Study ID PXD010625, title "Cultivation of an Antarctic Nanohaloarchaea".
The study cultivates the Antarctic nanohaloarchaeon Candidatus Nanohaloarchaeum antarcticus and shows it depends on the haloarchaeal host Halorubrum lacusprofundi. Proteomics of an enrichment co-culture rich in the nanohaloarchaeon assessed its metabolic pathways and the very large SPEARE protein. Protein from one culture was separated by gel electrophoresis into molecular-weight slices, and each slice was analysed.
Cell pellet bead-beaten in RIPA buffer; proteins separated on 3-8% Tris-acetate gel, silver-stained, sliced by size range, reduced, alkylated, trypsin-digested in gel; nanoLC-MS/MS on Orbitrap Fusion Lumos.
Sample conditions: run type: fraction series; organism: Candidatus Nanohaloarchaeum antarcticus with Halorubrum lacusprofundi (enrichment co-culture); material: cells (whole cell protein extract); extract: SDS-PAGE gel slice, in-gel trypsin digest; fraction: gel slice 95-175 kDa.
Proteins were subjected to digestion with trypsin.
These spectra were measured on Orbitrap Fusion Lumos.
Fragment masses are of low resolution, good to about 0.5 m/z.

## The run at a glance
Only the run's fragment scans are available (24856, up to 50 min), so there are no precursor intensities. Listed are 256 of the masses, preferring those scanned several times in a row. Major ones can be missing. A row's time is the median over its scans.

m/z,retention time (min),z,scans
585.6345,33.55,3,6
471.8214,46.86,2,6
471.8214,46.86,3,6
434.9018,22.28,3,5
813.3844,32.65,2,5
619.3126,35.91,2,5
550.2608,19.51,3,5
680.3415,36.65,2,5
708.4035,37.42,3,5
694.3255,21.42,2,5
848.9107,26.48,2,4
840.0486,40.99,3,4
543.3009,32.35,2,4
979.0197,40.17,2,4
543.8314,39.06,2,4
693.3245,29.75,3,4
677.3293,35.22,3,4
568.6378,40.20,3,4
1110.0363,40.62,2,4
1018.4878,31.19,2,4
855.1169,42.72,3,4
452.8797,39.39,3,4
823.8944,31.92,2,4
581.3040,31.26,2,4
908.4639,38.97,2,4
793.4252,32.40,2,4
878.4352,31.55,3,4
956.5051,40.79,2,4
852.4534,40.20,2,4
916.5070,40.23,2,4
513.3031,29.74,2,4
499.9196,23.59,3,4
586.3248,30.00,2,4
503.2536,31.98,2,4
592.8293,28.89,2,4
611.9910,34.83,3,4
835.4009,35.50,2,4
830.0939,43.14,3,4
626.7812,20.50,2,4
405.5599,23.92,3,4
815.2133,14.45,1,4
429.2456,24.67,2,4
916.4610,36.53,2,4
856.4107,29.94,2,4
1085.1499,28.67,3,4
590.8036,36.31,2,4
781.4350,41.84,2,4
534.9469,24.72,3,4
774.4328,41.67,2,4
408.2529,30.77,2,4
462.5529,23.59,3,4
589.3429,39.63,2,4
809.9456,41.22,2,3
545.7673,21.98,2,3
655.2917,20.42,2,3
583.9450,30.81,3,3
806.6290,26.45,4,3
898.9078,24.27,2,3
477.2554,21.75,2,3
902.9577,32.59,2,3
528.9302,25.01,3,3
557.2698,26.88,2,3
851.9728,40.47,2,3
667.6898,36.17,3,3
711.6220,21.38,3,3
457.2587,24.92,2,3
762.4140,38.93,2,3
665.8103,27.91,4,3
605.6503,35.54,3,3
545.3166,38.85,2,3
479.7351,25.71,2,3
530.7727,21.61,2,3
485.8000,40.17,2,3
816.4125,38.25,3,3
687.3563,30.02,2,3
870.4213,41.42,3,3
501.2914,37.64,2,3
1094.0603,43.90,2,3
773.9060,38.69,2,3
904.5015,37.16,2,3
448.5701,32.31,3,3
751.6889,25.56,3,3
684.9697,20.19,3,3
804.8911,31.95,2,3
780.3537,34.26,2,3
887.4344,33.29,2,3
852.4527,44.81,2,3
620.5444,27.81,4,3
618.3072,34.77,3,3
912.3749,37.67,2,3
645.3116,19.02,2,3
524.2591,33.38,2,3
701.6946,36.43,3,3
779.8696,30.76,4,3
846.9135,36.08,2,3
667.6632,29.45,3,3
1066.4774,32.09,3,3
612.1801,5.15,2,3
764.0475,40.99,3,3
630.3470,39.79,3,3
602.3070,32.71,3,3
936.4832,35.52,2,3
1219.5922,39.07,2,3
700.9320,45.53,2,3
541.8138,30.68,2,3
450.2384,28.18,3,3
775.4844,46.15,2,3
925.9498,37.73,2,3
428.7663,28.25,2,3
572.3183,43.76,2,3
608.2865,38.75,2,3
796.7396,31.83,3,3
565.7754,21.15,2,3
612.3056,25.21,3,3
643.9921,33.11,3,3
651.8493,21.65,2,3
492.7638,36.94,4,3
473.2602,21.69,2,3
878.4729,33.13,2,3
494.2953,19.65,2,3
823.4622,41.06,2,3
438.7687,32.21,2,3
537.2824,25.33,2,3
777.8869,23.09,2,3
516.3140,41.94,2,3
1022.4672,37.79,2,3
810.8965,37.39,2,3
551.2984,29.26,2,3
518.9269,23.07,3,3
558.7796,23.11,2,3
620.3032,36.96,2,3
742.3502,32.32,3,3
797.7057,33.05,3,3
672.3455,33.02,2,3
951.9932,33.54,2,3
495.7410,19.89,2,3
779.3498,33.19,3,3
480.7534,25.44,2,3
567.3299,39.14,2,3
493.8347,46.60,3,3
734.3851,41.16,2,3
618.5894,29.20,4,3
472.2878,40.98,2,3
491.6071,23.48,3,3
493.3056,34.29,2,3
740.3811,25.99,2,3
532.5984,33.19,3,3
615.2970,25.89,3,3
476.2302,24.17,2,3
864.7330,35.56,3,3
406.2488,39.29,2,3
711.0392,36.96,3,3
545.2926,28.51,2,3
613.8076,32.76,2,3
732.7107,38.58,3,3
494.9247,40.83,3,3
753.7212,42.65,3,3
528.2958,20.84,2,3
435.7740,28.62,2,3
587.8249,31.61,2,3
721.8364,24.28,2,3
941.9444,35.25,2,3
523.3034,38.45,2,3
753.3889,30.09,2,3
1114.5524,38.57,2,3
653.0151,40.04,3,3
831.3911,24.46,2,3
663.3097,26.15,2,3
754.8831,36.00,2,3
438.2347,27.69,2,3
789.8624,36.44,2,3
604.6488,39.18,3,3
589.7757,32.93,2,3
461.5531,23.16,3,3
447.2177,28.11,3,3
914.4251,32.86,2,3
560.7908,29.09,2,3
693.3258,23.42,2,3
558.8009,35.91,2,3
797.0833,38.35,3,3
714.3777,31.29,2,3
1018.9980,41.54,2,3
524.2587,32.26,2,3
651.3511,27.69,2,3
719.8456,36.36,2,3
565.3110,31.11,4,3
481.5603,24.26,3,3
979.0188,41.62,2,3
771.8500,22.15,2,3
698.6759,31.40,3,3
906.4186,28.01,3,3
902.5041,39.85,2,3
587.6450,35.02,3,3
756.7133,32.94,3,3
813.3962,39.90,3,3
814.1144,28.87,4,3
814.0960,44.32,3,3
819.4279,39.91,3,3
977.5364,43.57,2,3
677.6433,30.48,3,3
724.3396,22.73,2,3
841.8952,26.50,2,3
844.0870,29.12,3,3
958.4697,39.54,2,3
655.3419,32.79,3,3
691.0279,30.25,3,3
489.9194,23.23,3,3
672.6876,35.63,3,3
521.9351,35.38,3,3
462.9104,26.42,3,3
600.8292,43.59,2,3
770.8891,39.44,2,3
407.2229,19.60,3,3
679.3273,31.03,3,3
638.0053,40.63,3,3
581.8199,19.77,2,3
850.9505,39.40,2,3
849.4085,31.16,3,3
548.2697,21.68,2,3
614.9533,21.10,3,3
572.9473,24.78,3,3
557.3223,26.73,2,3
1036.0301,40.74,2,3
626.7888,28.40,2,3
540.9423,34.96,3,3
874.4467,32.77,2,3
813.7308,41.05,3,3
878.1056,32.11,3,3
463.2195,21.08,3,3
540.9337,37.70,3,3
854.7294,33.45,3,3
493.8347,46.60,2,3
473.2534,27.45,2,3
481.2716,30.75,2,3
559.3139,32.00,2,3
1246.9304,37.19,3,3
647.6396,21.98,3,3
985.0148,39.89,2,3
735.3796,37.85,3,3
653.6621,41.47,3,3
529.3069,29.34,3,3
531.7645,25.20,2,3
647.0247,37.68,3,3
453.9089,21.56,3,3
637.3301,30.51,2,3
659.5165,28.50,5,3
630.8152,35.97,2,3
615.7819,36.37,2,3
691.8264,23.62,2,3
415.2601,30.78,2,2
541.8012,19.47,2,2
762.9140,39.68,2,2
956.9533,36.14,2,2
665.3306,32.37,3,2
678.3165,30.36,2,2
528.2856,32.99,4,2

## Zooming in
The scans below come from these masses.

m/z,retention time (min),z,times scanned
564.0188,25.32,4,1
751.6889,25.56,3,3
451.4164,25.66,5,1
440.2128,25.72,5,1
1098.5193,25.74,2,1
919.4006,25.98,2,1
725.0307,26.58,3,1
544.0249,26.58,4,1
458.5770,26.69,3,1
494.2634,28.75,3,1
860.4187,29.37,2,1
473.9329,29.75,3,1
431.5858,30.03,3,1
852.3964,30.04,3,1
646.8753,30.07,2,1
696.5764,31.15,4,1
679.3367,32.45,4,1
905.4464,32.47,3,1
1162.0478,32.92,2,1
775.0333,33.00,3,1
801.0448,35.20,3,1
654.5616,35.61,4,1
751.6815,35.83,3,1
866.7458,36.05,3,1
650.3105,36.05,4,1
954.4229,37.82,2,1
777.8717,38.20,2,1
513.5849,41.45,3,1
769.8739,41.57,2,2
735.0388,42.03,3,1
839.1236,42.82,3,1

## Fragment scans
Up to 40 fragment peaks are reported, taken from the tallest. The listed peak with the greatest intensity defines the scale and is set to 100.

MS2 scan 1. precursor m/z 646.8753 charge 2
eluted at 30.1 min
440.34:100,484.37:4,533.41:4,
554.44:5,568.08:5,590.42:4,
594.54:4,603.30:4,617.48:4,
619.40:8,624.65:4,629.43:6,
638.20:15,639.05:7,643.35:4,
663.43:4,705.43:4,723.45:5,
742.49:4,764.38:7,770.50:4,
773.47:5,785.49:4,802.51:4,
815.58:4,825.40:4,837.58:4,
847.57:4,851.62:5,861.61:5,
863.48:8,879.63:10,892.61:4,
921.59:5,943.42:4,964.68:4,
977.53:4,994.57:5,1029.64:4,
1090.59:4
Call: NALDPALLRPGR (prob. 90%)
Explained peaks: 879.63 y8; 440.34 y8++; 994.57 y9; 964.68 b9; 977.53 y9-NH3; 638.20 precursor-H2O++

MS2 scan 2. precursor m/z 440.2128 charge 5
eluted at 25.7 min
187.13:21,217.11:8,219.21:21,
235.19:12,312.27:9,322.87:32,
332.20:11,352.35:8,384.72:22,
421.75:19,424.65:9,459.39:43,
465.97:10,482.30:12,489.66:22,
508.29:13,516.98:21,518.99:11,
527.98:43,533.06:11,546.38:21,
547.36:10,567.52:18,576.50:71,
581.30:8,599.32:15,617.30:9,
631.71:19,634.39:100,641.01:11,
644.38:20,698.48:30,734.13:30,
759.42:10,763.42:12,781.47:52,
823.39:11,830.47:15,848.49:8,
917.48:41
Call: TLSEDALADEPHSADGKFHR picked at isotope +1 (prob. 99%)
Explained peaks: 312.27 y2; 644.38 y5; 322.87 y5++; 759.42 y6; 830.47 y7; 917.48 y8; 576.50 y10++; 384.72 y10+++; 641.01 y11++; 698.48 y12++; 465.97 y12+++; 734.13 y13++; 489.66 y13+++; 546.38 b5; 617.30 b6; 781.47 y14-H2O++; 599.32 b6-H2O; 187.13 a2; 459.39 y3 or y8++

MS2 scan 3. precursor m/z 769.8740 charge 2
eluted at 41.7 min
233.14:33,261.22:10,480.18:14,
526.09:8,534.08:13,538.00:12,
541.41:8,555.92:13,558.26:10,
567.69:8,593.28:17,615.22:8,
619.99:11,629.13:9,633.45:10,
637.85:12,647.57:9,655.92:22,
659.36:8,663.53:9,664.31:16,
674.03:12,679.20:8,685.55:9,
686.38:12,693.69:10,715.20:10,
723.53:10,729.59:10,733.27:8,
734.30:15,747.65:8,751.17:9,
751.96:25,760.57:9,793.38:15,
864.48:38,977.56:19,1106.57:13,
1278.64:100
Call: FIGDEIAEAIMDSK (prob. 99%)
Explained peaks: 480.18 y4; 593.28 y5; 664.31 y6; 793.38 y7; 864.48 y8; 977.56 y9; 1106.57 y10; 1278.64 y12; 261.22 b2; 233.14 a2

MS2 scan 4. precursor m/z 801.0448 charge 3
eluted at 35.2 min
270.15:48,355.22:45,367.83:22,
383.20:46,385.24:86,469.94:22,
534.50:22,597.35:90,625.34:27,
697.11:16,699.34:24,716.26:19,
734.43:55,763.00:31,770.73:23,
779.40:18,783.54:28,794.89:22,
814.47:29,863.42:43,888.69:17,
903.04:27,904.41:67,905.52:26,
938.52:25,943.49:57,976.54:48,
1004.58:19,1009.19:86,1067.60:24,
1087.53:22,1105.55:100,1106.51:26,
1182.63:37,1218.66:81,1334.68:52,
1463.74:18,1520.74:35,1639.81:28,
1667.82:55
Call: DRAVWADEYLDEGFHPDPLR (prob. 99%)
Explained peaks: 385.24 y3; 597.35 y5; 734.43 y6; 367.83 y6++; 938.52 y8; 469.94 y8++; 1067.60 y9; 534.50 y9++; 1182.63 y10; 763.00 y19+++; 699.34 b6; 814.47 b7; 943.49 b8; 1334.68 b11; 1463.74 b12; 1520.74 b13; 1667.82 b14; 903.04 b15++; 1009.19 b17++; 1639.81 a14

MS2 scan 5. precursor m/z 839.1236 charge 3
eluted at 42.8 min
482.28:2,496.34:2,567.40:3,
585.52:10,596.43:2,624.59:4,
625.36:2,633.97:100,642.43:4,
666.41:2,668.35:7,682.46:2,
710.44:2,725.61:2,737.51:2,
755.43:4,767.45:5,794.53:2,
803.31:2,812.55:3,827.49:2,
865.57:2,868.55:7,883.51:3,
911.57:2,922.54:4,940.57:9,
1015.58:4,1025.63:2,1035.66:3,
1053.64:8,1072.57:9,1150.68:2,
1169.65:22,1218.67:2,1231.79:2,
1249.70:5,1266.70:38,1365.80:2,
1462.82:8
Call: AASLGELIGAGLPVPPGFTVTAGTYR (prob. 99%)
Explained peaks: 496.34 y4; 567.40 y5; 668.35 y6; 767.45 y7; 868.55 y8; 1015.58 y9; 1072.57 y10; 1169.65 y11; 585.52 y11++; 1266.70 y12; 633.97 y12++; 1365.80 y13; 1462.82 y14; 642.43 b7; 755.43 b8; 812.55 b9; 883.51 b10; 940.57 b11; 1053.64 b12; 1150.68 b13; 737.51 b8-H2O; 865.57 b10-H2O; 922.54 b11-H2O; 1035.66 b12-H2O; 1231.79 b14-H2O

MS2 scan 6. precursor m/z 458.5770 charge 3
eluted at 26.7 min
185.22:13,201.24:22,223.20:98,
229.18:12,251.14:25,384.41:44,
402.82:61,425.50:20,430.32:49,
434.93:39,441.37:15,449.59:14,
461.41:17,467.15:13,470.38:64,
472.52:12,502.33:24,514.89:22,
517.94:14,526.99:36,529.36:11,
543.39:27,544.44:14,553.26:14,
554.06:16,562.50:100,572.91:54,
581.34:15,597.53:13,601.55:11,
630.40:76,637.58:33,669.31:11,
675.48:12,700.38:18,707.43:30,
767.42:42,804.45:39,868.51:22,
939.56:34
Call: SYAIATHSLPSAR (prob. 99%)
Explained peaks: 430.32 y4; 543.39 y5; 630.40 y6; 767.42 y7; 384.41 y7++; 868.51 y8; 434.93 y8++; 939.56 y9; 470.38 y9++; 526.99 y10++; 562.50 y11++; 251.14 b2; 229.18 y2-NH3; 461.41 y9-H2O++; 517.94 y10-H2O++; 223.20 a2

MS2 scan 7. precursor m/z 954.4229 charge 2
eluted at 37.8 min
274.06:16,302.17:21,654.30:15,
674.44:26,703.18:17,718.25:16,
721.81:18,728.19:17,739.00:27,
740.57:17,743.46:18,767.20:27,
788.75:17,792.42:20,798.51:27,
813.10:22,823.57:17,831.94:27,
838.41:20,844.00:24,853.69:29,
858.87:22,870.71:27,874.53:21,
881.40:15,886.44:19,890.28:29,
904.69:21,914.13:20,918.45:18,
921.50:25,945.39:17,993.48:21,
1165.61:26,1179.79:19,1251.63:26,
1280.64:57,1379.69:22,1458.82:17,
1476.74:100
Call: DWEPVDEDEEVFELR picked at isotope +1 (prob. 99%)
Explained peaks: 792.42 y6; 921.50 y7; 1165.61 y9; 1280.64 y10; 1379.69 y11; 1476.74 y12; 739.00 y12++; 302.17 b2; 1458.82 y12-H2O; 274.06 a2

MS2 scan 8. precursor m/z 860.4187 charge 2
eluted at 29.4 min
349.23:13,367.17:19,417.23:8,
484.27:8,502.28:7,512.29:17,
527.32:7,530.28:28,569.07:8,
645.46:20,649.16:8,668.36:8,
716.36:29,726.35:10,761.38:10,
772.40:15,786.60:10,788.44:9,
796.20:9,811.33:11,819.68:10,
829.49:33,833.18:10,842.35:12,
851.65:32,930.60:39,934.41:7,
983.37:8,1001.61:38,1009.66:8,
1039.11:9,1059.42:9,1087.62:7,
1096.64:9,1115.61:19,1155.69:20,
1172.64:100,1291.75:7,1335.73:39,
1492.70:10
Call: EPGTYGNATLADINQR (prob. 99%)
Explained peaks: 417.23 y3; 645.46 y5; 716.36 y6; 829.49 y7; 930.60 y8; 1001.61 y9; 1115.61 y10; 1172.64 y11; 1335.73 y12; 668.36 y12++; 796.20 y15++; 512.29 y4-H2O; 1155.69 y11-NH3; 367.17 b4-H2O; 772.40 b8-H2O; 530.28 b5-H2O or y4; 851.65 precursor-H2O++

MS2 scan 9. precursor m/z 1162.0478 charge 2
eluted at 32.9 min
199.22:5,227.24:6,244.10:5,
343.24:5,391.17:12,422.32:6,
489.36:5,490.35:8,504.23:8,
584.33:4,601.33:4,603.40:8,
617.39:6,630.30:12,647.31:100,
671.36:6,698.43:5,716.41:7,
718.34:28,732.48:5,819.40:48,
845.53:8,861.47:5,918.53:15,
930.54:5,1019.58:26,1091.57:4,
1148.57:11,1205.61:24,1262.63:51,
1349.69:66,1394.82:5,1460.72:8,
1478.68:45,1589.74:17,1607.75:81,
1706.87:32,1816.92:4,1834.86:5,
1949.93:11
Call: ILFDQVEESGGETVTAPGASC(cam)R (prob. 99%)
Explained peaks: 422.32 y3; 647.31 y6; 718.34 y7; 819.40 y8; 918.53 y9; 1019.58 y10; 1148.57 y11; 1205.61 y12; 603.40 y12++; 1262.63 y13; 1349.69 y14; 1478.68 y15; 1607.75 y16; 1706.87 y17; 1834.86 y18; 1949.93 y19; 227.24 b2; 489.36 b4; 617.39 b5; 716.41 b6; 845.53 b7; 630.30 y6-NH3; 1460.72 y15-H2O; 1589.74 y16-H2O; 1816.92 y18-H2O; 698.43 b6-H2O; 199.22 a2

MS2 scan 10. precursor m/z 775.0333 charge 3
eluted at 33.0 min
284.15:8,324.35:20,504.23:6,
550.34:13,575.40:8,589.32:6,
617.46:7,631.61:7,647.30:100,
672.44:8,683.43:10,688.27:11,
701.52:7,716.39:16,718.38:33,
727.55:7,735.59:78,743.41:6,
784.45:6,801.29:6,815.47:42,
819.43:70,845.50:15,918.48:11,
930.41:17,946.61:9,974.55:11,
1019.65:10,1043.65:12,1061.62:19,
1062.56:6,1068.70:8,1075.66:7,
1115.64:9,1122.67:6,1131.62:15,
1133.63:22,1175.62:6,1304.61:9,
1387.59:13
Same neutral mass as scan 9, in a different charge state and at about the same time. Shared peaks include that scan's b5, b6, b7, y6, y7, y8, y9 and y10.
Call: ILFDQVEESGGETVTAPGASC(cam)R (prob. 99%)
Explained peaks: 550.34 y5; 647.30 y6; 324.35 y6++; 718.38 y7; 819.43 y8; 918.48 y9; 1019.65 y10; 617.46 b5; 716.39 b6; 845.50 b7; 974.55 b8; 1061.62 b9; 1175.62 b11; 1304.61 b12; 1131.62 y11-NH3; 1043.65 b9-H2O; 1387.59 b13-H2O; 589.32 a5; 946.61 a8; 1062.56 b9 13C

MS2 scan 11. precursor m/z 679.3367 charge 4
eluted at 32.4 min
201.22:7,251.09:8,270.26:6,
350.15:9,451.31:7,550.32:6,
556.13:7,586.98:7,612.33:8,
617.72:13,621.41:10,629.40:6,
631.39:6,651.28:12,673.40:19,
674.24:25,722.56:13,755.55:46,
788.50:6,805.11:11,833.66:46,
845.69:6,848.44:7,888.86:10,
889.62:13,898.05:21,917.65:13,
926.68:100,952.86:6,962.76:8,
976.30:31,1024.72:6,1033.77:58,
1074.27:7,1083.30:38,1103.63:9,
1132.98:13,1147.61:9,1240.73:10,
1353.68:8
Call: VTSYVVDVGEGVGVLHAEDDGSPKER (prob. 99%)
Explained peaks: 673.40 y6; 788.50 y7; 1103.63 y10; 1240.73 y11; 1353.68 y12; 755.55 y14++; 805.11 y15++; 833.66 y16++; 556.13 y16+++; 898.05 y17++; 926.68 y18++; 976.30 y19++; 651.28 y19+++; 1033.77 y20++; 1083.30 y21++; 722.56 y21+++; 201.22 b2; 451.31 b4; 550.32 b5; 917.65 y18-H2O++; 1024.72 y20-H2O++; 1074.27 y21-H2O++; 270.26 b3-H2O; 631.39 b6-H2O; 845.69 b8-H2O; 1132.98 y22++ or b23-H2O++

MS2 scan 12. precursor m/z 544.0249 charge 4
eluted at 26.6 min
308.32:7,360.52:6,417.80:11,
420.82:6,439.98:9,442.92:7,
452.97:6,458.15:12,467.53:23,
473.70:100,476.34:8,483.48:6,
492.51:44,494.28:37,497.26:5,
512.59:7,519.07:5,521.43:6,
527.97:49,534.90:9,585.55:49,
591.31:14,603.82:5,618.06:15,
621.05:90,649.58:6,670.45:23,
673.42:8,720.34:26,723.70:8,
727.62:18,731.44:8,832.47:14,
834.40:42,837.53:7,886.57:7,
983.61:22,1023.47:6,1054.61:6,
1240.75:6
Call: AHVADPENVADAPGRPPNFAK (prob. 99%)
Explained peaks: 673.42 y6; 886.57 y8; 983.61 y9; 492.51 y9++; 1054.61 y10; 527.97 y10++; 585.55 y11++; 1240.75 y12; 621.05 y12++; 670.45 y13++; 727.62 y14++; 308.32 b3; 494.28 b5; 591.31 b6; 720.34 b7; 834.40 b8; 417.80 b8++; 467.53 b9++; 476.34 b5-H2O

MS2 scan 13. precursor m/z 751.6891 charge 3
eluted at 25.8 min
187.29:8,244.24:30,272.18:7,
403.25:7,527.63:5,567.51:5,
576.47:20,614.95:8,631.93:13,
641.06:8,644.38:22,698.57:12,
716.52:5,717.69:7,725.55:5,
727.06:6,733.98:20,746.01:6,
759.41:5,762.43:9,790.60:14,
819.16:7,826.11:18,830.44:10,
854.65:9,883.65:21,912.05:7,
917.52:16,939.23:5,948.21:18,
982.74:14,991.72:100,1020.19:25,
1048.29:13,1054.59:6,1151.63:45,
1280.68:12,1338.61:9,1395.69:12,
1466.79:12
Call: (cam)-TLSEDALADEPHSADGKFHR (prob. 65%)
Explained peaks: 644.38 y5; 759.41 y6; 830.44 y7; 917.52 y8; 1054.59 y9; 1151.63 y10; 576.47 y10++; 1280.68 y11; 641.06 y11++; 1395.69 y12; 698.57 y12++; 1466.79 y13; 733.98 y13++; 790.60 y14++; 826.11 y15++; 883.65 y16++; 948.21 y17++; 991.72 y18++; 1048.29 y19++; 272.18 b2; 567.51 y10-H2O++; 631.93 y11-H2O++; 939.23 y17-H2O++; 982.74 y18-H2O++; 244.24 a2; 746.01 precursor-H2O+++

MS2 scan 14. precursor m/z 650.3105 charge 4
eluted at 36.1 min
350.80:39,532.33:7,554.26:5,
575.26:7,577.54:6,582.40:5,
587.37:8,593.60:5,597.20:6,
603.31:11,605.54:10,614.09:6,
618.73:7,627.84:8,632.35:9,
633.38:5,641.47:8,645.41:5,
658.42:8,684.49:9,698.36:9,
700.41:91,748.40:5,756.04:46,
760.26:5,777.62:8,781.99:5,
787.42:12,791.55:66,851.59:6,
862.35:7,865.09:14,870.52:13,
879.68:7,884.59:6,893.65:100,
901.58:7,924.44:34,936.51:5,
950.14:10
Call: MRGDDVLHPMGWDAFGLPAENAAK (prob. 99%)
Explained peaks: 532.33 y5; 603.31 y6; 700.41 y7; 350.80 y7++; 870.52 y9; 575.26 b5; 787.42 b7; 924.44 b8; 605.54 b11++; 698.36 b12++; 756.04 b13++; 791.55 b14++; 865.09 b15++; 893.65 b16++; 950.14 b17++

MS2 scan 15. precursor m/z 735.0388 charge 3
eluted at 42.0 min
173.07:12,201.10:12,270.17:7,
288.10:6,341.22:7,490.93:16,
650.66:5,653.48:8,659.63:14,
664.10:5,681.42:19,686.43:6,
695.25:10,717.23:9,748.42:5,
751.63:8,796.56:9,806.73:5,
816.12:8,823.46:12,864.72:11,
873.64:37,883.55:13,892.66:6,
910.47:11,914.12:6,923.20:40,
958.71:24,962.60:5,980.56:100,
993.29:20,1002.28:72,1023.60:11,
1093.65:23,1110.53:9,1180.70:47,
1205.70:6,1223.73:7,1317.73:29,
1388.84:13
Call: AESAVDELAHSLPSDFLVFR (prob. 99%)
Explained peaks: 681.42 y5; 796.56 y6; 883.55 y7; 980.56 y8; 490.93 y8++; 1093.65 y9; 1180.70 y10; 1317.73 y11; 659.63 y11++; 1388.84 y12; 751.63 y13++; 816.12 y14++; 873.64 y15++; 923.20 y16++; 958.71 y17++; 1002.28 y18++; 201.10 b2; 288.10 b3; 1023.60 b10; 1110.53 b11; 1223.73 b12; 962.60 y8-H2O; 864.72 y15-H2O++; 914.12 y16-H2O++; 993.29 y18-H2O++; 270.17 b3-H2O; 1205.70 b12-H2O; 173.07 a2; 695.25 y12++ or b14-H2O++

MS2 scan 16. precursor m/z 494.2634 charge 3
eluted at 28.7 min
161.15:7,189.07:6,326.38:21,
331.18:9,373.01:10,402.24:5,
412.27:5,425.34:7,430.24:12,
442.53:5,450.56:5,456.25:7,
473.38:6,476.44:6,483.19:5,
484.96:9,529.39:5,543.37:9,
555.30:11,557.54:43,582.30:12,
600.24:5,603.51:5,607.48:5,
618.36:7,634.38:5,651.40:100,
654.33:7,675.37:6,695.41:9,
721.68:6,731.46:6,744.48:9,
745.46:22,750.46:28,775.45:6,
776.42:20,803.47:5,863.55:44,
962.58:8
Call: STSGDAVLVPEHLR (prob. 99%)
Explained peaks: 425.34 y3; 651.40 y5; 326.38 y5++; 750.46 y6; 863.55 y7; 962.58 y8; 603.51 y11++; 189.07 b2; 618.36 b7; 731.46 b8; 654.33 b13++; 634.38 y5-NH3; 430.24 b5-H2O; 600.24 b7-H2O; 161.15 a2

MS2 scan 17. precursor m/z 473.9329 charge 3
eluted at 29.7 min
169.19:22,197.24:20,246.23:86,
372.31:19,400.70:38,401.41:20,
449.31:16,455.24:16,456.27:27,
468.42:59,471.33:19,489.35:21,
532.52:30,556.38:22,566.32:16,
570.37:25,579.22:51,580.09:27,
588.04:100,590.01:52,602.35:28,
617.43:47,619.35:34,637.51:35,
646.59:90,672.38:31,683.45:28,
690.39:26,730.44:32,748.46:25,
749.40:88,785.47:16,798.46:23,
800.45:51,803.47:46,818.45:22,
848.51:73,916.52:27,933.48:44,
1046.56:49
Call: KLDFDALKQDVK (prob. 99%)
Explained peaks: 246.23 y2; 489.35 y4; 617.43 y5; 730.44 y6; 401.41 y7++; 916.52 y8; 532.52 y9++; 590.01 y10++; 646.59 y11++; 619.35 b5; 690.39 b6; 803.47 b7; 588.04 b10++; 637.51 b11++; 471.33 y4-H2O; 602.35 b5-NH3; 672.38 b6-H2O; 785.47 b7-H2O

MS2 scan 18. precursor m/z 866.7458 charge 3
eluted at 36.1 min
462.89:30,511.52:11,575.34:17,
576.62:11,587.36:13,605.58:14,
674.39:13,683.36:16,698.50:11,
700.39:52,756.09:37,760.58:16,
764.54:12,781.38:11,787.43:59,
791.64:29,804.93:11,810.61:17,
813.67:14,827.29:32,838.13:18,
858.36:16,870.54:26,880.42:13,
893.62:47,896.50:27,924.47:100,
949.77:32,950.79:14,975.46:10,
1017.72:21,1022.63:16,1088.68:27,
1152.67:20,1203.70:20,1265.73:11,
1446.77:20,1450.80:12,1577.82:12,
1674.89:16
The same neutral mass as scan 14, at another charge and at about the same time. The peaks in common include that scan's b11++, b12++, b13++, b14++, b16++, b17++, y7 and y9.
Call: MRGDDVLHPMGWDAFGLPAENAAK (prob. 99%)
Explained peaks: 700.39 y7; 813.67 y8; 870.54 y9; 1017.72 y10; 1088.68 y11; 1203.70 y12; 1446.77 y14; 1577.82 y15; 1674.89 y16; 838.13 y16++; 575.34 b5; 674.39 b6; 787.43 b7; 924.47 b8; 462.89 b8++; 511.52 b9++; 1152.67 b10; 605.58 b11++; 698.50 b12++; 756.09 b13++; 791.64 b14++; 893.62 b16++; 949.77 b17++; 683.36 y7-NH3; 896.50 a8

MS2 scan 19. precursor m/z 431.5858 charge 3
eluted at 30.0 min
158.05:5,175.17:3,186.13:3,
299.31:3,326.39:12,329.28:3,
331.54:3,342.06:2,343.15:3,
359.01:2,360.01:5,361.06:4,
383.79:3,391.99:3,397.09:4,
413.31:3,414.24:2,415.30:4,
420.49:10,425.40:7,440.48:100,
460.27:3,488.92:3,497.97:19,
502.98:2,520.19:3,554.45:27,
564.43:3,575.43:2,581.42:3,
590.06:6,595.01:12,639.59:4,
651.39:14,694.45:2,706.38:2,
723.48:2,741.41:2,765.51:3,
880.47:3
Call: NALDPALLRPGR (prob. 99%)
Explained peaks: 175.17 y1; 329.28 y3; 391.99 y7++; 440.48 y8++; 497.97 y9++; 554.45 y10++; 590.06 y11++; 186.13 b2; 299.31 b3; 326.39 y9-H2O+++

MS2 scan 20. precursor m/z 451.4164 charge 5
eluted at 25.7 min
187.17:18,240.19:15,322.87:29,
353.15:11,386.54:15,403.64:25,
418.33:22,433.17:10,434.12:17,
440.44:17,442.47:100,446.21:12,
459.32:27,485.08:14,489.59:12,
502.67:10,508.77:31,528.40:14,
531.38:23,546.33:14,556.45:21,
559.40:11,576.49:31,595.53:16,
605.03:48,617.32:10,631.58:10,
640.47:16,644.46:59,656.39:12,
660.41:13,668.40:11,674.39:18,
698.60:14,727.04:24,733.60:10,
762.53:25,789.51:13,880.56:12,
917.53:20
Call: TLSEDALADEPH(cam)SADGKFHR (prob. 35%); else TLSEDALAD(cam)EPHSADGKFHR (prob. 10%); else TLSEDALADEPHSAD(cam)GKFHR (prob. 10%)
Localization is not certain.
Explained peaks (first sequence): 459.32 y3; 644.46 y5; 322.87 y5++; 917.53 y8; 556.45 y9++; 605.03 y10++; 727.04 y12++; 485.08 y12+++; 762.53 y13++; 508.77 y13+++; 546.33 b5; 617.32 b6; 528.40 b5-H2O; 187.17 a2

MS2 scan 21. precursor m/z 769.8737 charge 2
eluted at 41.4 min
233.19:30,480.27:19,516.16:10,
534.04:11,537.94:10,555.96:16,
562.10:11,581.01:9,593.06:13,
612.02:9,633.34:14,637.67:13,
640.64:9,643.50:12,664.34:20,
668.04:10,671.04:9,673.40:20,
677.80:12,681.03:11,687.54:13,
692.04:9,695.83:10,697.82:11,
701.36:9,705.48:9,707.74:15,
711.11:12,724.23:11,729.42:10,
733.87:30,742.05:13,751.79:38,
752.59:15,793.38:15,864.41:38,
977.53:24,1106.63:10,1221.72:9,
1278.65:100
The same precursor as scan 3 and at about the same time. Recurring here: scan 3's y4, y6, y7, y8, y9, y10 and y12.
Call: FIGDEIAEAIMDSK (prob. 99%)
Explained peaks: 480.27 y4; 664.34 y6; 793.38 y7; 864.41 y8; 977.53 y9; 1106.63 y10; 1278.65 y12; 687.54 y13-H2O++; 233.19 a2

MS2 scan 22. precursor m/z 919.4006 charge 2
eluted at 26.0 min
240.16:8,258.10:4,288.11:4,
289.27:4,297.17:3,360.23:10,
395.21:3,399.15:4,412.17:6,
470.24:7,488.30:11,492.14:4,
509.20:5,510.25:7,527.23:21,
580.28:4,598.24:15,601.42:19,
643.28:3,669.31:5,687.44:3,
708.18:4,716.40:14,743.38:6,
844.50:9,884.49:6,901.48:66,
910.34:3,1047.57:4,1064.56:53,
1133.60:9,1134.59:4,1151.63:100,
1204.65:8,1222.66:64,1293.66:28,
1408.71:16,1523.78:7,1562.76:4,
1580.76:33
Call: EQGDDAASYGQDLQANR (prob. 99%)
Explained peaks: 289.27 y2; 360.23 y3; 488.30 y4; 601.42 y5; 716.40 y6; 844.50 y7; 901.48 y8; 1064.56 y9; 1151.63 y10; 1222.66 y11; 1293.66 y12; 1408.71 y13; 1523.78 y14; 1580.76 y15; 258.10 b2; 687.44 b7; 470.24 y4-H2O; 884.49 y8-NH3; 1047.57 y9-NH3; 1133.60 y10-H2O; 1204.65 y11-H2O; 1562.76 y15-H2O; 240.16 b2-H2O; 297.17 b3-H2O; 412.17 b4-H2O; 527.23 b5-H2O; 598.24 b6-H2O; 669.31 b7-H2O

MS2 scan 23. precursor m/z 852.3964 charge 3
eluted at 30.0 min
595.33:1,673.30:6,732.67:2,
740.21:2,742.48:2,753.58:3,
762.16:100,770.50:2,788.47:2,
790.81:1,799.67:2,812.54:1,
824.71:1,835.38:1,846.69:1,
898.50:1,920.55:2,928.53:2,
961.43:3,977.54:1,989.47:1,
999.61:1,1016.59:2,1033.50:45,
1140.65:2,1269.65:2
Call: SASN(deam)GRGEGTDPREYGPVEAFTTR (prob. 75%)
Explained peaks: 1140.65 y10; 1269.65 y11; 762.16 y13++; 732.67 y20+++; 799.67 y22+++; 1033.50 b11; 1016.59 b20++

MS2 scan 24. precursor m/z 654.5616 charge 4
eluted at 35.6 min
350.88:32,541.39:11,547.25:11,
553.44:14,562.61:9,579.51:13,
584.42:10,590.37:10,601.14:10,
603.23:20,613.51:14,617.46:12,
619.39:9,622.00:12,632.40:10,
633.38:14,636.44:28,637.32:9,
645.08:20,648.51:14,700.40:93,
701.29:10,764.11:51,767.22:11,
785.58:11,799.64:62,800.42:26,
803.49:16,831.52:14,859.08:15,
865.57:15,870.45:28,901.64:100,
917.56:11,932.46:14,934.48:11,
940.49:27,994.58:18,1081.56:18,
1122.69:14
Call: M(ox)RGDDVLHPMGWDAFGLPAENAAK picked at isotope +1 (prob. 85%)
Explained peaks: 603.23 y6; 700.40 y7; 350.88 y7++; 870.45 y9; 803.49 b7; 940.49 b8; 613.51 b11++; 764.11 b13++; 799.64 b14++; 901.64 b16++; 701.29 y7 13C

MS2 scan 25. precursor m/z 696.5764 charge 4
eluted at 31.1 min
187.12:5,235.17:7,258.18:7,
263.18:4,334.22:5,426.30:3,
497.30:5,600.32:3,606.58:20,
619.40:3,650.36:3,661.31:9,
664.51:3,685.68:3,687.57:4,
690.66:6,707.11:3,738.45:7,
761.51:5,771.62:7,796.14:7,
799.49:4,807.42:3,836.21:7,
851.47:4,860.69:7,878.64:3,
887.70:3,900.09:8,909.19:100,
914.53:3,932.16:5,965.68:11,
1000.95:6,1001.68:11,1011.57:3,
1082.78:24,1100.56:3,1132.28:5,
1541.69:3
Call: GEAVYVYAIPEDGYEDRHAELEEK picked at isotope +1 (prob. 99%)
Explained peaks: 1011.57 y8; 738.45 y12++; 796.14 y13++; 909.19 y15++; 606.58 y15+++; 965.68 y16++; 1000.95 y17++; 1082.78 y18++; 1132.28 y19++; 187.12 b2; 619.40 b6; 851.47 y14-H2O++; 900.09 y15-H2O++

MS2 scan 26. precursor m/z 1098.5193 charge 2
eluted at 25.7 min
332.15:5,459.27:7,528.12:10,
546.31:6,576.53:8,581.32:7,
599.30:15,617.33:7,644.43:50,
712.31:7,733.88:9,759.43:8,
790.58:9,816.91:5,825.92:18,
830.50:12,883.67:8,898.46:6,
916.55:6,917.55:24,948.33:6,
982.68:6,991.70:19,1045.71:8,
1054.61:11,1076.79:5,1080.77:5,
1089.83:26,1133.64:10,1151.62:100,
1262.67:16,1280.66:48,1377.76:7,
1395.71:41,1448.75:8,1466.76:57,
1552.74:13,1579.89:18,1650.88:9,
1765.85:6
Call: TLSEDALADEPHSADGKFHR (prob. 99%)
Explained peaks: 459.27 y3; 644.43 y5; 759.43 y6; 830.50 y7; 917.55 y8; 1054.61 y9; 1151.62 y10; 576.53 y10++; 1280.66 y11; 1395.71 y12; 1466.76 y13; 733.88 y13++; 1579.89 y14; 790.58 y14++; 1650.88 y15; 825.92 y15++; 1765.85 y16; 883.67 y16++; 948.33 y17++; 991.70 y18++; 546.31 b5; 617.33 b6; 916.55 b9; 1045.71 b10; 1552.74 b15; 1133.64 y10-H2O; 1262.67 y11-H2O; 1377.76 y12-H2O; 1448.75 y13-H2O; 816.91 y15-H2O++; 982.68 y18-H2O++; 599.30 b6-H2O; 712.31 b7-H2O; 898.46 b9-H2O; 1089.83 precursor-H2O++

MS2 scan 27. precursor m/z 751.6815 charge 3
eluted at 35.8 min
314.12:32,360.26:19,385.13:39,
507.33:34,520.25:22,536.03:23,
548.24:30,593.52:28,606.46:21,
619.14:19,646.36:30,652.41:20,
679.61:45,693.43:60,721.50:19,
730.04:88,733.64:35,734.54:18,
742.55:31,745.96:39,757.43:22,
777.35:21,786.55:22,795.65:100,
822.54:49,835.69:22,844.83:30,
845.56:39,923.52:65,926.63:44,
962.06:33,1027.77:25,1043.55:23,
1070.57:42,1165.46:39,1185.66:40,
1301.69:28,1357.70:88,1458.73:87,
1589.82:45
Call: QAMAYVMTGDDFTESVFKGR (prob. 99%)
Explained peaks: 360.26 y3; 507.33 y4; 606.46 y5; 693.43 y6; 822.54 y7; 923.52 y8; 1070.57 y9; 536.03 y9++; 1185.66 y10; 593.52 y10++; 1357.70 y12; 679.61 y12++; 1458.73 y13; 730.04 y13++; 1589.82 y14; 795.65 y14++; 844.83 y15++; 926.63 y16++; 962.06 y17++; 1027.77 y18++; 786.55 y14-H2O++; 314.12 b3-NH3; 548.24 b5-NH3; 646.36 b6-H2O; 777.35 b7-H2O; 745.96 precursor-H2O+++

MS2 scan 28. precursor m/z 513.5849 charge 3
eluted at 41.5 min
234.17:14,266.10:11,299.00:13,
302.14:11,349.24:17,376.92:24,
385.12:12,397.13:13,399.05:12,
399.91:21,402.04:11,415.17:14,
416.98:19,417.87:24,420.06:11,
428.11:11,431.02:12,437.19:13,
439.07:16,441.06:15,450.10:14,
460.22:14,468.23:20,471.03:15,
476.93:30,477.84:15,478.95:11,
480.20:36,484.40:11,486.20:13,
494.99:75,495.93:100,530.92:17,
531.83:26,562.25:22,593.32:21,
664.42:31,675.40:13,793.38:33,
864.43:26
Same neutral mass as scan 21, in a different charge state and at about the same time. Shared peaks include that scan's y4, y6, y7 and y8.
Call: FIGDEIAEAIMDSK (prob. 99%)
Explained peaks: 234.17 y2; 349.24 y3; 480.20 y4; 593.32 y5; 664.42 y6; 793.38 y7; 397.13 y7++; 864.43 y8; 562.25 b5; 675.40 b6; 415.17 b4-H2O

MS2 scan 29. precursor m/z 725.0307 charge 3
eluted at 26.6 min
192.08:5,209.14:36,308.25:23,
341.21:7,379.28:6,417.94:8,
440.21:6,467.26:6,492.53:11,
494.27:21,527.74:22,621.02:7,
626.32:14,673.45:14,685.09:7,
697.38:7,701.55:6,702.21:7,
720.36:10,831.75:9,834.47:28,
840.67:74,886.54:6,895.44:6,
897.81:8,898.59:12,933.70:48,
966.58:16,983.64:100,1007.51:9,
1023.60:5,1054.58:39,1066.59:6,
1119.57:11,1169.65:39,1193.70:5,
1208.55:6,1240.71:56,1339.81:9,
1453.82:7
Same neutral mass as scan 12, at another charge and at about the same time. The peaks in common include scan 12's b9++, y6, y8, y9, y9++, y10, y12 and y12++.
Call: AHVADPENVADAPGRPPNFAK (prob. 99%)
Explained peaks: 673.45 y6; 886.54 y8; 983.64 y9; 492.53 y9++; 1054.58 y10; 1169.65 y11; 1240.71 y12; 621.02 y12++; 1339.81 y13; 1453.82 y14; 840.67 y16++; 897.81 y17++; 933.70 y18++; 701.55 y20+++; 209.14 b2; 308.25 b3; 379.28 b4; 494.27 b5; 720.36 b7; 834.47 b8; 417.94 b8++; 467.26 b9++; 1119.57 b11; 966.58 y9-NH3; 831.75 y16-H2O++

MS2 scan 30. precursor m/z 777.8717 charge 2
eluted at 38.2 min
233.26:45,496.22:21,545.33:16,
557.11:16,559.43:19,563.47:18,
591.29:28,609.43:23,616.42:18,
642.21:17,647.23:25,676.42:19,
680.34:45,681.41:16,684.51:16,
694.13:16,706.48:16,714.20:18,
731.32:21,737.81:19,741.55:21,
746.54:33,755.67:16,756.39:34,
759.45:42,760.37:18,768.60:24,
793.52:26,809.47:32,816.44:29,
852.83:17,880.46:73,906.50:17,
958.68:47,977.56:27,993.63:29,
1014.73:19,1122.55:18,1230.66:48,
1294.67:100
Relative to scan 3, the neutral mass is about 16.00 Da heavier. Shifted by that mass: that scan's y4 to 496.22, y5 to 609.43, y6 to 680.34, y7 to 809.47, y8 to 880.46.
Call: FIGDEIAEAIM(ox)DSK (prob. 99%)
Explained peaks: 496.22 y4; 609.43 y5; 680.34 y6; 809.47 y7; 880.46 y8; 993.63 y9; 1122.55 y10; 1294.67 y12; 746.54 b7; 591.29 y5-H2O; 233.26 a2; 681.41 y6 13C

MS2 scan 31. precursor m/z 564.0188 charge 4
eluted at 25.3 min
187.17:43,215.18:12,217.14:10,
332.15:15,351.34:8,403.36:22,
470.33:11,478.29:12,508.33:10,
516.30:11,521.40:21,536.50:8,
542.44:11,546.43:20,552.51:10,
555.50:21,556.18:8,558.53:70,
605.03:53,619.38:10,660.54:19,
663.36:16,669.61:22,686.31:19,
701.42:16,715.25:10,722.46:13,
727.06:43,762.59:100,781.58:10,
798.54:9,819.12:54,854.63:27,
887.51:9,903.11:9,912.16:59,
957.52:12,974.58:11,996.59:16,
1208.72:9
Compared with scan 26, this peptide measures about 57.02 Da heavier. Shifted by that mass: scan 26's y3 to 516.30, y5 to 701.42, y7 to 887.51, y8 to 974.58, y10 to 1208.72.
Call: TLSEDALADEPHSADGKFH(cam)R (prob. 70%)
Explained peaks: 516.30 y3; 701.42 y5; 887.51 y7; 974.58 y8; 1208.72 y10; 605.03 y10++; 669.61 y11++; 727.06 y12++; 762.59 y13++; 819.12 y14++; 854.63 y15++; 912.16 y16++; 215.18 b2; 798.54 y6-H2O; 957.52 y8-NH3; 660.54 y11-H2O++; 903.11 y16-H2O++; 187.17 a2; 351.34 y2-H2O or y5++; 546.43 b5 or y14+++

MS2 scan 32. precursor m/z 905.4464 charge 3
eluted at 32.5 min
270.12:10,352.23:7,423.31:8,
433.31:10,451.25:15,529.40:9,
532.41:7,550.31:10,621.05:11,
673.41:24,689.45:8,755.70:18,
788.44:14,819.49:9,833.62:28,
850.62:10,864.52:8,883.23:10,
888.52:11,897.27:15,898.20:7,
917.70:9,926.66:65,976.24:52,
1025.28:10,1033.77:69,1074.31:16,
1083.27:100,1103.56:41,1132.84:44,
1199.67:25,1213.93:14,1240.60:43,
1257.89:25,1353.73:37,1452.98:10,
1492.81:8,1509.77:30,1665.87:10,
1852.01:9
Same neutral mass as scan 11, at another charge and at about the same time. The peaks in common include that scan's y10, y11, y12, y16++, y18++, y19++, y20++ and y21++.
Call: VTSYVVDVGEGVGVLHAEDDGSPKER (prob. 99%)
Explained peaks: 529.40 y4; 673.41 y6; 788.44 y7; 1103.56 y10; 1240.60 y11; 621.05 y11++; 1353.73 y12; 1509.77 y14; 1665.87 y16; 833.62 y16++; 1852.01 y18; 926.66 y18++; 976.24 y19++; 1033.77 y20++; 689.45 y20+++; 1083.27 y21++; 1132.84 y22++; 1213.93 y23++; 1257.89 y24++; 451.25 b4; 550.31 b5; 1492.81 y14-NH3; 917.70 y18-H2O++; 270.12 b3-H2O; 433.31 b4-H2O; 532.41 b5-H2O; 423.31 a4; 755.70 y14++ or y22+++

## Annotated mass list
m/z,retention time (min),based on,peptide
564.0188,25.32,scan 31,TLSEDALADEPHSADGKFH(cam)R (uncertain)
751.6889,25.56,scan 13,(cam)-TLSEDALADEPHSADGKFHR (uncertain)
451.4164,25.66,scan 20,TLSEDALADEPH(cam)SADGKFHR (only a guess)
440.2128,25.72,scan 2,TLSEDALADEPHSADGKFHR picked at isotope +1
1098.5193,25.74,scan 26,TLSEDALADEPHSADGKFHR
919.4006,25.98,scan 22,EQGDDAASYGQDLQANR
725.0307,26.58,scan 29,AHVADPENVADAPGRPPNFAK
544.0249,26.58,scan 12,AHVADPENVADAPGRPPNFAK
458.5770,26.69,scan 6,SYAIATHSLPSAR
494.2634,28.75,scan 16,STSGDAVLVPEHLR
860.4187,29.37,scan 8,EPGTYGNATLADINQR
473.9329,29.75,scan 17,KLDFDALKQDVK
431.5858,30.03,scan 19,NALDPALLRPGR
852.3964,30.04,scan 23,SASN(deam)GRGEGTDPREYGPVEAFTTR (uncertain)
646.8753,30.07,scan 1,NALDPALLRPGR
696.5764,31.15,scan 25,GEAVYVYAIPEDGYEDRHAELEEK picked at isotope +1
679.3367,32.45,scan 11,VTSYVVDVGEGVGVLHAEDDGSPKER
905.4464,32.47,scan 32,VTSYVVDVGEGVGVLHAEDDGSPKER
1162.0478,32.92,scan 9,ILFDQVEESGGETVTAPGASC(cam)R
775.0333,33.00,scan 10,ILFDQVEESGGETVTAPGASC(cam)R
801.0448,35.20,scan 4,DRAVWADEYLDEGFHPDPLR
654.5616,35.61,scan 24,M(ox)RGDDVLHPMGWDAFGLPAENAAK picked at isotope +1
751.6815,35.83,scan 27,QAMAYVMTGDDFTESVFKGR
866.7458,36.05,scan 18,MRGDDVLHPMGWDAFGLPAENAAK
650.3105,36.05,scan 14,MRGDDVLHPMGWDAFGLPAENAAK
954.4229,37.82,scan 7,DWEPVDEDEEVFELR picked at isotope +1
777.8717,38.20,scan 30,FIGDEIAEAIM(ox)DSK
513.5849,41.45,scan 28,FIGDEIAEAIMDSK
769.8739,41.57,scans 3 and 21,FIGDEIAEAIMDSK
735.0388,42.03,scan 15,AESAVDELAHSLPSDFLVFR
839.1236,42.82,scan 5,AASLGELIGAGLPVPPGFTVTAGTYR